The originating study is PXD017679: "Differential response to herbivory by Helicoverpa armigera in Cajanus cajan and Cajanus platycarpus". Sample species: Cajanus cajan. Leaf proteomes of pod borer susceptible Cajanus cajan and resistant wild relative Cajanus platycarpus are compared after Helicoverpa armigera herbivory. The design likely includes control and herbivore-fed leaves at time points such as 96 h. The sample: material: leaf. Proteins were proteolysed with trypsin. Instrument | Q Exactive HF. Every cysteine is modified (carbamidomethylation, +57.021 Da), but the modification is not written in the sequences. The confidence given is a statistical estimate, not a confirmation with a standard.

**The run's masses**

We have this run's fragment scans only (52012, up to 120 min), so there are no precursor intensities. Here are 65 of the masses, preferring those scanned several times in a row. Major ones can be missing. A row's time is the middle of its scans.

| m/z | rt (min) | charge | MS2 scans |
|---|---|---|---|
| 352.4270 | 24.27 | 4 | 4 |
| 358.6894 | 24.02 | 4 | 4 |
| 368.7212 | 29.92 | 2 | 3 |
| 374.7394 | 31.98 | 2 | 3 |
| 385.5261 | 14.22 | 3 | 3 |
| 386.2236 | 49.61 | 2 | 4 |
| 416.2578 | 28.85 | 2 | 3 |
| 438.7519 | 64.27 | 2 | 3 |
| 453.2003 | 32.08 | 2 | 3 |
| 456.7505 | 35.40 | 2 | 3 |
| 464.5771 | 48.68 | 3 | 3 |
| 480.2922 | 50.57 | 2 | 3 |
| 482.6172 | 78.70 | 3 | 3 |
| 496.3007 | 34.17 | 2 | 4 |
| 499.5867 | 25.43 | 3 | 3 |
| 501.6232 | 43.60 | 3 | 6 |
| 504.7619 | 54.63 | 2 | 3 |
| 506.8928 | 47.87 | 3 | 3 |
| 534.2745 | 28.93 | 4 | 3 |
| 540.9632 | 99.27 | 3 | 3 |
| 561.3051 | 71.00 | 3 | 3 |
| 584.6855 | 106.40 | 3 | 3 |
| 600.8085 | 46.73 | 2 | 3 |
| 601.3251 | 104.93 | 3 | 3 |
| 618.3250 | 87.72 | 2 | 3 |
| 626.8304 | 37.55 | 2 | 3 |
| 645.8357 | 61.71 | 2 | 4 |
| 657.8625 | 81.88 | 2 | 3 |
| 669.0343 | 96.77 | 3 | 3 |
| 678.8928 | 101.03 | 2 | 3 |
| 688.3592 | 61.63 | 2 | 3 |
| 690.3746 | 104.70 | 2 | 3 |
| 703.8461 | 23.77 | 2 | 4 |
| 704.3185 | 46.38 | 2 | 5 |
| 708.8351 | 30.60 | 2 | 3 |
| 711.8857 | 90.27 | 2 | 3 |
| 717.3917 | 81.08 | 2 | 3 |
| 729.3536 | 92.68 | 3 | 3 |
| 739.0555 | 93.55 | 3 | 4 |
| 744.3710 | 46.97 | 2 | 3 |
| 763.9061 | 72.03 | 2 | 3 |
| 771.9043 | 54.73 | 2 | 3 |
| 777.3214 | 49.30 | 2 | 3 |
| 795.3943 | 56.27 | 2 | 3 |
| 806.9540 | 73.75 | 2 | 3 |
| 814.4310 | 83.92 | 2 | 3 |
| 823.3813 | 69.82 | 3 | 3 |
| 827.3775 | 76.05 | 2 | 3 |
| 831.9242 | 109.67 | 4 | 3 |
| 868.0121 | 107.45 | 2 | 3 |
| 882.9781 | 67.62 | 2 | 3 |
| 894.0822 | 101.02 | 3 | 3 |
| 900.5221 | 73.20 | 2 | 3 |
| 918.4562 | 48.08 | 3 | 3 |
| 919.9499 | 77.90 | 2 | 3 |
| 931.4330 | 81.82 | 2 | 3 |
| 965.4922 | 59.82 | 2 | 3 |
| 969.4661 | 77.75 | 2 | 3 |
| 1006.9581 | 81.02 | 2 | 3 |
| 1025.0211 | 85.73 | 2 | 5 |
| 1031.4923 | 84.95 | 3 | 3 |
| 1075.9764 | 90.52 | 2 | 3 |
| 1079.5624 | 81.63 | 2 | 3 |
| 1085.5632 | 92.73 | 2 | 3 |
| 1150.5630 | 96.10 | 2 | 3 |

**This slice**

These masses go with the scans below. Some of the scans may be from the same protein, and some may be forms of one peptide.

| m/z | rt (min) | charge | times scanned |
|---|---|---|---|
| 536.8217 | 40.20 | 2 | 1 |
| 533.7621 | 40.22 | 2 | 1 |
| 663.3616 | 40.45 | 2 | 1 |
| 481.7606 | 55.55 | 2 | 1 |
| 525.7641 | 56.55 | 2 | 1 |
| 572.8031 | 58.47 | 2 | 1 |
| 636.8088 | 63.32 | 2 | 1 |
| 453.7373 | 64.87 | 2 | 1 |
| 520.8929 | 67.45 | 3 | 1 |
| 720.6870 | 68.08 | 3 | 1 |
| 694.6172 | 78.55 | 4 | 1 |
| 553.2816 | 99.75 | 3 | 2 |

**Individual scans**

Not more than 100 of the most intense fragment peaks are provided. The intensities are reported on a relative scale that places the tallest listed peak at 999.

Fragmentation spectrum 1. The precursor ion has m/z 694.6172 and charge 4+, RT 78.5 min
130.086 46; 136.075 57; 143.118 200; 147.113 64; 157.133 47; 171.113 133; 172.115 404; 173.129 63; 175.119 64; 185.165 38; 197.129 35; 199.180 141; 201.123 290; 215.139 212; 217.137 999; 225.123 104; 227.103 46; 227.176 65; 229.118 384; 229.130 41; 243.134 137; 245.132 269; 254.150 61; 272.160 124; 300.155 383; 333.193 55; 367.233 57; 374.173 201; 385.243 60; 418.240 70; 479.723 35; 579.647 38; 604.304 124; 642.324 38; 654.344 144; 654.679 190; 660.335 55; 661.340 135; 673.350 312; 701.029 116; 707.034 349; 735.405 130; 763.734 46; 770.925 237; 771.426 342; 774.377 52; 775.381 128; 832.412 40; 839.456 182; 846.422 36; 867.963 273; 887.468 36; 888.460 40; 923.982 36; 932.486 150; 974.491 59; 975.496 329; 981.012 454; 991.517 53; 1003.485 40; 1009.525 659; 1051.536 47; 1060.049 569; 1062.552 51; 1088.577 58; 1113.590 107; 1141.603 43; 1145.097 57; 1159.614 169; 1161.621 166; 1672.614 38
Possible identities: {"MIELGITGPEGHALSRPAVLEGEATAR": 0.99}
Source protein: dihydropyrimidinase (KK1_017599, A0A151T7P5)
Peak labels: 143.118 LG-CO internal, 171.113 LG internal, 173.129 LS-CO internal, 175.119 y1+, 197.129 IT-H2O internal, 201.123 LS internal, 215.139 IT internal, 217.137 a2+, 225.123 IE-H2O internal, 227.103 PE internal, 229.130 y2-NH3+, 243.134 IE internal, 245.132 b2+, 254.150 GIT-H2O internal, 272.160 GIT internal, 300.155 ELG internal, 374.173 b3+, 385.243 LGIT internal, 418.240 y4+, 604.304 y6+, 654.344 y19+++, 654.679 y19+++ isotope, 673.350 y20+++, 707.034 y21+++, 735.405 y14++, 763.734 y23+++, 770.925 y15++, 771.426 y15++ isotope, 839.456 y16++, 846.422 y8+, 867.963 y17++, 923.982 y18-NH3++, 932.486 y18++, 981.012 y19++, 1009.525 y20++, 1051.536 y21-NH3++, 1060.049 y21++, 1113.590 y11+, 1145.097 y23++

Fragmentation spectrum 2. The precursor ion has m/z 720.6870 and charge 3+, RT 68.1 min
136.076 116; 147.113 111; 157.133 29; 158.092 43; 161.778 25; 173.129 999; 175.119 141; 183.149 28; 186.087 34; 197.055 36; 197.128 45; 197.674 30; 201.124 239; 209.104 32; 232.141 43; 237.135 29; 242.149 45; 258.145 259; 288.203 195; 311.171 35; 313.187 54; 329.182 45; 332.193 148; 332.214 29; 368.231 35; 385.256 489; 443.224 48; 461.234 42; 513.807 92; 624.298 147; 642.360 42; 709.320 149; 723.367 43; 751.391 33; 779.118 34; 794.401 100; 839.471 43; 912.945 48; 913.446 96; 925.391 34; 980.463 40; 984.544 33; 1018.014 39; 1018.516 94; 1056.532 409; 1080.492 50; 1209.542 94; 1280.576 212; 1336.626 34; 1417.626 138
Possible identities: {"SLGALAMVHAENGDAVYEGQK": 0.99}
Source protein: dihydropyrimidinase (KK1_017599, A0A151T7P5)
Peak labels: 136.076 imm(Y), 147.113 y1+, 158.092 GQ-CO internal, 173.129 a2+, 186.087 GQ internal, 201.124 b2+, 209.104 HA internal, 237.135 VH internal, 242.149 LGA internal, 258.145 b3+, 311.171 b4-H2O+, 313.187 GALA internal, 329.182 b4+, 332.193 y3+, 443.224 y4-H2O+, 461.234 y4+, 624.298 y5+, 709.320 y13++, 723.367 y6+, 794.401 y7+, 980.463 y19++, 1080.492 y10+, 1209.542 y11+, 1280.576 y12+, 1417.626 y13+

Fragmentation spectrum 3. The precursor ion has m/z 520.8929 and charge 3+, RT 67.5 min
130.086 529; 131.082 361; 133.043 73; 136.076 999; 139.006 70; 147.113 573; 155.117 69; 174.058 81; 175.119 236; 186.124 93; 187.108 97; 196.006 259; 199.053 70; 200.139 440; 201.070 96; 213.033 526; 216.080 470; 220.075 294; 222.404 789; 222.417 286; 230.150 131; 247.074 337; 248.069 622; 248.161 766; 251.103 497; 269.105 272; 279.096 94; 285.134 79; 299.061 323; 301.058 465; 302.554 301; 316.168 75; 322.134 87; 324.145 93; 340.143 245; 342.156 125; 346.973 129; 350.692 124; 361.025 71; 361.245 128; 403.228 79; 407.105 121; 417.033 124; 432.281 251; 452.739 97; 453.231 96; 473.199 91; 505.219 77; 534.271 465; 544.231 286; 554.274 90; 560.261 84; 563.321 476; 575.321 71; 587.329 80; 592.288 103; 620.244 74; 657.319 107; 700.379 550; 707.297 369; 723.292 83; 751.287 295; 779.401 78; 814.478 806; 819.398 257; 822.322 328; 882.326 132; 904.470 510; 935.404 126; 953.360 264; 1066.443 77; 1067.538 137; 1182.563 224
Possible identities: {"SCMDYGFHMAITK": 0.99}
Source protein: dihydropyrimidinase (KK1_017599, A0A151T7P5)
Peak labels: 130.086 y1-NH3+, 133.043 imm(C(cam)), 136.076 imm(Y), 147.113 y1+, 220.075 a2+, 230.150 y2-H2O+, 248.069 b2+, 248.161 y2+, 316.168 MAI internal, 340.143 HMA internal, 342.156 GFH internal, 350.692 y6++, 361.245 y3+, 407.105 CMD internal, 432.281 y4+, 452.739 y8++, 453.231 HMAI internal, 473.199 GFHM internal, 505.219 YGFH internal, 534.271 y9++, 563.321 y5+, 700.379 y6+, 904.470 y8+, 1067.538 y9+, 1182.563 y10+

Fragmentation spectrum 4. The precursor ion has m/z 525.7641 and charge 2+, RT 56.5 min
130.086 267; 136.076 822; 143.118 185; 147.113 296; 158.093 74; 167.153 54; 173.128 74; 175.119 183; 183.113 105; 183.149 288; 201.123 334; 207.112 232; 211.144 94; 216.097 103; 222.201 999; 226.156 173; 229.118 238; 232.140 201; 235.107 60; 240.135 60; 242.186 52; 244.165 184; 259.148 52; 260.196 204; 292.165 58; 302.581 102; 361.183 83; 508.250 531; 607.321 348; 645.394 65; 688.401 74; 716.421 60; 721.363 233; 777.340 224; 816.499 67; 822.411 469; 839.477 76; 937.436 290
Possible identities: {"LDTNVFEGR": 0.99}
Source protein: a variant or close relative of dihydropyrimidinase (KK1_017599, A0A151T7P5)
Peak labels: 158.093 y1-NH3+, 175.119 y1+, 201.123 a2+, 229.118 b2+, 232.140 y2+, 361.183 y3+, 508.250 y4+, 607.321 y5+, 721.363 y6+, 822.411 y7+, 937.436 y8+

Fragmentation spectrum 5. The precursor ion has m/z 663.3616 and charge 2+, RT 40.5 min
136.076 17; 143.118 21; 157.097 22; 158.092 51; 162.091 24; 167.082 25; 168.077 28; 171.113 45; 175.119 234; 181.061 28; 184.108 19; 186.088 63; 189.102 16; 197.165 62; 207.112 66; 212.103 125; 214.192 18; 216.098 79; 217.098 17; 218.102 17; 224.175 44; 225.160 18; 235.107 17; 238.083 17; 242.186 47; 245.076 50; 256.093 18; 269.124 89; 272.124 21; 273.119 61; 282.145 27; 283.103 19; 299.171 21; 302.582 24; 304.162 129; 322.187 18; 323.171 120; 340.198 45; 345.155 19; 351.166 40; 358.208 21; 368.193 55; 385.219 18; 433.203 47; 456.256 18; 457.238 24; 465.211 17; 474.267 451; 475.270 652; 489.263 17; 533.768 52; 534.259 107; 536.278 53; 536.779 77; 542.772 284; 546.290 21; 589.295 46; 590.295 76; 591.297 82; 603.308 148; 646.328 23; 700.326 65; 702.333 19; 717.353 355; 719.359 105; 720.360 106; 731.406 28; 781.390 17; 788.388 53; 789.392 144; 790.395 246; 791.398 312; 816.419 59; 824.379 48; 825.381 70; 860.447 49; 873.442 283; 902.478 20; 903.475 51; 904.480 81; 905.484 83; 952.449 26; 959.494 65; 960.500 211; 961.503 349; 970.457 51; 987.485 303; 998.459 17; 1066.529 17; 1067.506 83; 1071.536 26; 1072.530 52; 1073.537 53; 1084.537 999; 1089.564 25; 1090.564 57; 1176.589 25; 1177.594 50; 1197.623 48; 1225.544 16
Possible identities: {"KIPNGVNGIEER": 0.99}
Source protein: dihydropyrimidinase (KK1_017599, A0A151T7P5)
Peak labels: 158.092 y1-NH3+, 175.119 y1+, 214.192 a2+, 224.175 b2-H2O+, 225.160 b2-NH3+, 242.186 b2+, 269.124 PNG internal, 304.162 y2+, 368.193 PNGV internal, 433.203 y3+, 533.768 y10-H2O++, 534.259 y10-NH3++, 542.772 y10++, 546.290 y4+, 603.308 y5+, 700.326 y6-NH3+, 717.353 y6+, 816.419 y7+, 873.442 y8+, 970.457 y9-NH3+, 987.485 y9+, 1066.529 y10-H2O+, 1067.506 y10-NH3+, 1084.537 y10+, 1197.623 y11+

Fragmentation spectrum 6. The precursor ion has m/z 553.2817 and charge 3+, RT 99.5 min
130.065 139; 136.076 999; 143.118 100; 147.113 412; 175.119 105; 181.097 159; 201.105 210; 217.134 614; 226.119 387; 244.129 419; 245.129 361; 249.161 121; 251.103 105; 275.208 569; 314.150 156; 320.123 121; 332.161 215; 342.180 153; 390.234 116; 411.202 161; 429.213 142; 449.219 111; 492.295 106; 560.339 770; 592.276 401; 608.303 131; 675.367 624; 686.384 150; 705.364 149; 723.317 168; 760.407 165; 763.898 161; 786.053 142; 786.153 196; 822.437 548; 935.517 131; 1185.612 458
Possible identities: {"MPPFSYLFDGIDKK": 0.99}
Source protein: dihydropyrimidinase (KK1_017599, A0A151T7P5)
Peak labels: 136.076 imm(Y), 147.113 y1+, 201.105 a2+, 217.134 PF-CO internal, 244.129 DK internal, 245.129 PF internal, 251.103 SY internal, 275.208 y2+, 314.150 PFS-H2O internal, 320.123 FDG internal, 332.161 PFS internal, 342.180 PPF internal, 390.234 y3+, 429.213 PPFS internal, 560.339 y5+, 592.276 PPFSY internal, 608.303 PFSYL internal, 675.367 y6+, 705.364 PPFSYL internal, 723.317 b6+, 763.898 y13++, 822.437 y7+, 935.517 y8+, 1185.612 y10+

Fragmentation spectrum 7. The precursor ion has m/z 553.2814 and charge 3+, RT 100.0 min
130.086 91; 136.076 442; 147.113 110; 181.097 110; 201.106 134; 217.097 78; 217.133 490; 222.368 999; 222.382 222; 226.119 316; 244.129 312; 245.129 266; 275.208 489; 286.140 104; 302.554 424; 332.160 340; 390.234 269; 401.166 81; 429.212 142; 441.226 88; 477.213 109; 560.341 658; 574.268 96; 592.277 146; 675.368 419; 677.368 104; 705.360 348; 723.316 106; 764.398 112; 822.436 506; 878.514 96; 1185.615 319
Same precursor as scan 6. Recurring here: that scan's b6+, y1+, y2+, y3+, y5+, y6+, y7+ and y10+.
Possible identities: {"MPPFSYLFDGIDKK": 0.99}
Source protein: dihydropyrimidinase (KK1_017599, A0A151T7P5)
Peak labels: 130.086 y1-NH3+, 136.076 imm(Y), 147.113 y1+, 201.106 a2+, 217.133 PF-CO internal, 244.129 DK internal, 245.129 PF internal, 275.208 y2+, 286.140 DGI internal, 332.160 PFS internal, 390.234 y3+, 401.166 DGID internal, 429.212 PPFS internal, 560.341 y5+, 592.277 PPFSY internal, 675.368 y6+, 705.360 PPFSYL internal, 723.316 b6+, 822.436 y7+, 1185.615 y10+

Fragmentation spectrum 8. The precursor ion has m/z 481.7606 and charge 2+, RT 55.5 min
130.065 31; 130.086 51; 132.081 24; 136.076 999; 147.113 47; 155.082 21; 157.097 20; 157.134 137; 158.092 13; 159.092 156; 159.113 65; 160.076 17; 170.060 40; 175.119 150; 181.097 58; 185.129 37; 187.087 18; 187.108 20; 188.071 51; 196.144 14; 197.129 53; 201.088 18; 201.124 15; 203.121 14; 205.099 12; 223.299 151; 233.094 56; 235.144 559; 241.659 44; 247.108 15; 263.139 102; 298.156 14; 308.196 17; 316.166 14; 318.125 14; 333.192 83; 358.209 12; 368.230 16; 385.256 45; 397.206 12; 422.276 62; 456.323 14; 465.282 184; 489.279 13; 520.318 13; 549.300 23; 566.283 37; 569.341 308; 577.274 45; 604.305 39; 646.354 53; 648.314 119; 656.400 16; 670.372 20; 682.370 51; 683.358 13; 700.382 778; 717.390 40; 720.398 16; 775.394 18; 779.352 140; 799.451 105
Possible identities: {"YVMSPPIR": 0.99}
Source protein: dihydropyrimidinase (KK1_017599, A0A151T7P5)
Peak labels: 136.076 imm(Y), 158.092 y1-NH3+, 175.119 y1+, 235.144 a2+, 241.659 y4++, 263.139 b2+, 308.196 PPI internal, 368.230 y3-NH3+, 385.256 y3+, 465.282 y4-NH3+, 569.341 y5+, 682.370 y6-H2O+, 683.358 y6-NH3+, 700.382 y6+, 799.451 y7+
Probably mixed in: ALMAELCR/2 at m/z 482.24, with 185.129 b2+, 316.166 b3+, 577.274 y4+, 648.314 y5+, 779.352 y6+

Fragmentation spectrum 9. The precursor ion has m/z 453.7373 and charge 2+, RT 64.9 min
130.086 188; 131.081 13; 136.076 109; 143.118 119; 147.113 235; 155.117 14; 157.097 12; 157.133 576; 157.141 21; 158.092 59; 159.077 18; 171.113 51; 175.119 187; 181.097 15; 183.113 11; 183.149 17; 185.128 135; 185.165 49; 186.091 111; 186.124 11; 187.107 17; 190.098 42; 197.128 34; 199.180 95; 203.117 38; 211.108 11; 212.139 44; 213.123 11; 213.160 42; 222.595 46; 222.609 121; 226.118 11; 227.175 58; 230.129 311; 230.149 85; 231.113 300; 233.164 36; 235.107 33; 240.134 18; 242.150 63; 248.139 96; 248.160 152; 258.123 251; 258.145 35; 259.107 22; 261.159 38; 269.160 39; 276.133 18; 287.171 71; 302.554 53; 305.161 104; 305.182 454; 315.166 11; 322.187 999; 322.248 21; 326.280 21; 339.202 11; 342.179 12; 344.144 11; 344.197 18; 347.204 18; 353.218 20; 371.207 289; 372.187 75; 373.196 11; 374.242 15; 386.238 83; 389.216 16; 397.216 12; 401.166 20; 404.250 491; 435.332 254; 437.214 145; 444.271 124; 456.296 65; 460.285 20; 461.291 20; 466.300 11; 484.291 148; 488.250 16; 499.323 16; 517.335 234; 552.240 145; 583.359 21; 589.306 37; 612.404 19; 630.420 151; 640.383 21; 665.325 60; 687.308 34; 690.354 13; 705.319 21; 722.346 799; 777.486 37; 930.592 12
Possible identities: {"ALGIDDFR": 0.99}
Source protein: dihydropyrimidinase (KK1_017599, A0A151T7P5)
Peak labels: 157.133 a2+, 158.092 y1-NH3+, 175.119 y1+, 185.128 b2+, 242.150 b3+, 305.161 y2-NH3+, 322.187 y2+, 344.144 IDD internal, 401.166 GIDD internal, 437.214 y3+, 552.240 y4+, 665.325 y5+, 705.319 y6-NH3+, 722.346 y6+

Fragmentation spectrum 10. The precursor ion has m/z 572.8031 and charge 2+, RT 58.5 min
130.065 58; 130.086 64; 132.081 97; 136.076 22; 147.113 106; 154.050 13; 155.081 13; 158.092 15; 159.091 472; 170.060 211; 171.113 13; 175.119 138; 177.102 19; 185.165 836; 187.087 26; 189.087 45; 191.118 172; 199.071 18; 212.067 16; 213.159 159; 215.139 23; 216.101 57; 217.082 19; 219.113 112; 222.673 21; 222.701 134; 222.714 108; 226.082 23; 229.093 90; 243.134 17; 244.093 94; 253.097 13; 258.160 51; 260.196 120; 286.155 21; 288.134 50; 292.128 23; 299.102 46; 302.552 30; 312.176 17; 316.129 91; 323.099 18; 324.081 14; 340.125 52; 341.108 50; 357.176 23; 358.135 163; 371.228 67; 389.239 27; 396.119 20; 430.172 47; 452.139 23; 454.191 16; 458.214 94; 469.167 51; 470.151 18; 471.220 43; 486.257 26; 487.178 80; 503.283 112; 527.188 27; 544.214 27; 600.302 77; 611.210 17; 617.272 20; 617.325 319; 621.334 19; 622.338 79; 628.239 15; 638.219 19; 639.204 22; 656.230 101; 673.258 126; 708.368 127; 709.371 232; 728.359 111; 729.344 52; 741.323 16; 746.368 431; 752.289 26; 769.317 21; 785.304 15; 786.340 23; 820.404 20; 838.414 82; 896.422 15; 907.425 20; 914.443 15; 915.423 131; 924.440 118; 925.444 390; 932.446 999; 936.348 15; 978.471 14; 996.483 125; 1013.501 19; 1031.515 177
Possible identities: {"IVWENNELK": 0.99}
Source protein: dihydropyrimidinase (KK1_017599, A0A151T7P5)
Peak labels: 130.086 y1-NH3+, 147.113 y1+, 159.091 imm(W), 185.165 a2+, 213.159 b2+, 215.139 EL-CO internal, 226.082 EN-H2O internal, 229.093 NN internal, 243.134 EL internal, 244.093 EN internal, 258.160 VW-CO internal, 260.196 y2+, 286.155 VW internal, 288.134 WE-CO internal, 316.129 WE internal, 340.125 ENN-H2O internal, 357.176 NEL internal, 358.135 ENN internal, 371.228 y3-H2O+, 389.239 y3+, 430.172 WEN internal, 458.214 y7-NH3++, 471.220 NNEL internal, 486.257 y4-NH3+, 487.178 ENNE internal, 503.283 y4+, 544.214 WENN internal, 600.302 y5-NH3+, 617.325 y5+, 728.359 y6-H2O+, 729.344 y6-NH3+, 746.368 y6+, 914.443 y7-H2O+, 915.423 y7-NH3+, 932.446 y7+, 1013.501 y8-H2O+, 1031.515 y8+

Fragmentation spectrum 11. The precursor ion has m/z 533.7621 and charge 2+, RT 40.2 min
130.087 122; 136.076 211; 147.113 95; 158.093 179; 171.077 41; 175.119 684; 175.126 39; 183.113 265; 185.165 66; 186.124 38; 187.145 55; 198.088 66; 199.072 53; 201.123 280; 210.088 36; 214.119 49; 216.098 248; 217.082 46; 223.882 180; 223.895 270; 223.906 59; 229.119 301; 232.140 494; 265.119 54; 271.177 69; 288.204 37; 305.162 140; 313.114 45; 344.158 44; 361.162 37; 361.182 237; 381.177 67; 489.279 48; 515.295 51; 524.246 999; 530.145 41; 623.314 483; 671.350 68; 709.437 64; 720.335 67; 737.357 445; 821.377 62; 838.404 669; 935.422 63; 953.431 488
Possible identities: {"LDTNVYEGR": 0.99}
Source protein: dihydropyrimidinase (KK1_017599, A0A151T7P5)
Peak labels: 136.076 imm(Y), 158.093 y1-NH3+, 175.119 y1+, 186.124 NV-CO internal, 198.088 TN-H2O internal, 199.072 DT-H2O internal, 201.123 a2+, 214.119 NV internal, 216.098 TN internal, 217.082 DT internal, 229.119 b2+, 232.140 y2+, 344.158 y3-NH3+, 361.182 y3+, 524.246 y4+, 623.314 y5+, 720.335 y6-NH3+, 737.357 y6+, 821.377 y7-NH3+, 838.404 y7+, 935.422 y8-H2O+, 953.431 y8+

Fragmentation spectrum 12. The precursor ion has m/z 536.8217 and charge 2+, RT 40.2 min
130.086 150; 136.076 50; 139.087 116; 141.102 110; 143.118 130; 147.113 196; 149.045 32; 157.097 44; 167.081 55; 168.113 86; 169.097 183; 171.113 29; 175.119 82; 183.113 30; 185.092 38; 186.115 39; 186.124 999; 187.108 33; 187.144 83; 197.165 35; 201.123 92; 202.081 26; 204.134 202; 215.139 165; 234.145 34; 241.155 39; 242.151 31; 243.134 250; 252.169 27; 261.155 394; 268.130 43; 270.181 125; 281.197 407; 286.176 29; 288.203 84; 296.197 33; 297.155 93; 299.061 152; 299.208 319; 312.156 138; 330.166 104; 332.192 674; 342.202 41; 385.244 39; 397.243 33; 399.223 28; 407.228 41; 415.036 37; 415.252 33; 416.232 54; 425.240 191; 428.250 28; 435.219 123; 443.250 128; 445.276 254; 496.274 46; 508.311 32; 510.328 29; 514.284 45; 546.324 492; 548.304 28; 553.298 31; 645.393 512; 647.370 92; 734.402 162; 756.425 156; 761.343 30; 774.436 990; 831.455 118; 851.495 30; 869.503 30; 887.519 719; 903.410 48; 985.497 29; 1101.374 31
Possible identities: {"GKIEVTIAGGK": 0.99}
Source protein: dihydropyrimidinase (KK1_017599, A0A151T7P5)
Peak labels: 130.086 y1-NH3+, 147.113 y1+, 168.113 b2-H2O+, 169.097 b2-NH3+, 183.113 VT-H2O internal, 186.124 b2+, 187.108 y2-NH3+, 187.144 TI-CO internal, 201.123 VT internal, 204.134 y2+, 215.139 TI internal, 242.151 IAG internal, 261.155 y3+, 281.197 b3-H2O+, 286.176 TIA internal, 299.208 b3+, 312.156 EVT-H2O internal, 330.166 EVT internal, 332.192 y4+, 342.202 IEV internal, 385.244 VTIA internal, 428.250 b4+, 443.250 IEVT internal, 445.276 y5+, 508.311 y10++, 546.324 y6+, 645.393 y7+, 756.425 y8-H2O+, 774.436 y8+, 851.495 b9-H2O+, 869.503 b9+, 887.519 y9+
Probably mixed in: IEPSVISNSK/2 at m/z 537.29, with 234.145 y2+, 243.134 b2+, 435.219 y4+, 548.304 y5+, 647.370 y6+, 734.402 y7+, 831.455 y8+

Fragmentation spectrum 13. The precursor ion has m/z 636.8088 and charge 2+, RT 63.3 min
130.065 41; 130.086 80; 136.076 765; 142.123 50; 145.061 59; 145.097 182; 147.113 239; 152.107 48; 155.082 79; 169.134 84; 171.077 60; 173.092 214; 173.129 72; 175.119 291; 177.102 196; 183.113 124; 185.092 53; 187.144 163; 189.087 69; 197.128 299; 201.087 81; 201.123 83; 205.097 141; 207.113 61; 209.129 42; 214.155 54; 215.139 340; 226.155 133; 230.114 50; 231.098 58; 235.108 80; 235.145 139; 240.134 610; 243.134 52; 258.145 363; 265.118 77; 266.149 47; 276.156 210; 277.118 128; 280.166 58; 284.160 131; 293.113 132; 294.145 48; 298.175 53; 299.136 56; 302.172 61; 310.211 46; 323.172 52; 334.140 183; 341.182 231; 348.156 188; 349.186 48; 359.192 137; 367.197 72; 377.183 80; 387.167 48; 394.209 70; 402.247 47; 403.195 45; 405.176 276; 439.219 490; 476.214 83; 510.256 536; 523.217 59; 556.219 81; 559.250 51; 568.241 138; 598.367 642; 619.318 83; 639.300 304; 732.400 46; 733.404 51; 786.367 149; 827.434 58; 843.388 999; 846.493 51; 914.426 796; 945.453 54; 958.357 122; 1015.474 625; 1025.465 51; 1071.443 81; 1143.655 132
Possible identities: {"GSLTAGFEAYEK": 0.99}
Source protein: dihydropyrimidinase (KK1_017599, A0A151T7P5)
Peak labels: 130.086 y1-NH3+, 136.076 imm(Y), 145.061 b2+, 145.097 TA-CO internal, 147.113 y1+, 155.082 TA-H2O internal, 173.092 TA internal, 173.129 SL-CO internal, 177.102 GF-CO internal, 183.113 SL-H2O internal, 187.144 LT-CO internal, 197.128 LT-H2O internal, 201.087 EA internal, 201.123 SL internal, 205.097 GF internal, 207.113 AY-CO internal, 215.139 LT internal, 230.114 TAG internal, 235.108 AY internal, 240.134 b3-H2O+, 258.145 b3+, 265.118 YE-CO internal, 276.156 y2+, 277.118 FE internal, 284.160 SLT-H2O internal, 293.113 YE internal, 302.172 SLT internal, 334.140 GFE internal, 341.182 b4-H2O+, 348.156 FEA internal, 359.192 b4+, 377.183 TAGF internal, 405.176 AGFE internal, 439.219 y3+, 510.256 y4+, 639.300 y5+, 786.367 y6+, 843.388 y7+, 914.426 y8+, 1015.474 y9+

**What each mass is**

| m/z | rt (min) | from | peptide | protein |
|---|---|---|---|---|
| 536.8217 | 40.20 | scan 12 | GKIEVTIAGGK | dihydropyrimidinase (A0A151T7P5) |
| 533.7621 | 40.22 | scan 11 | LDTNVYEGR | dihydropyrimidinase (A0A151T7P5) |
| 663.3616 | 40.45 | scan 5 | KIPNGVNGIEER | dihydropyrimidinase (A0A151T7P5) |
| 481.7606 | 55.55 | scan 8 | YVMSPPIR | dihydropyrimidinase (A0A151T7P5) |
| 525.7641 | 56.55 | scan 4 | LDTNVFEGR | a variant or close relative of dihydropyrimidinase (A0A151T7P5) |
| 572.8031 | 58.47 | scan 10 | IVWENNELK | dihydropyrimidinase (A0A151T7P5) |
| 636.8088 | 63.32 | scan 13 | GSLTAGFEAYEK | dihydropyrimidinase (A0A151T7P5) |
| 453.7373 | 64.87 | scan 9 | ALGIDDFR | dihydropyrimidinase (A0A151T7P5) |
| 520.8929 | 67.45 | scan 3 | SCMDYGFHMAITK | dihydropyrimidinase (A0A151T7P5) |
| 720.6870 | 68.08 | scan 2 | SLGALAMVHAENGDAVYEGQK | dihydropyrimidinase (A0A151T7P5) |
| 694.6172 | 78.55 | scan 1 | MIELGITGPEGHALSRPAVLEGEATAR | dihydropyrimidinase (A0A151T7P5) |
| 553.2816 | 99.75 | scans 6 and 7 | MPPFSYLFDGIDKK | dihydropyrimidinase (A0A151T7P5) |

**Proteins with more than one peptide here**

- Scans 1, 2, 3, 4, 5, 6, 7, 8, 9, 10, 11, 12 and 13: 12 peptides of dihydropyrimidinase (KK1_017599, A0A151T7P5) or of its close relatives.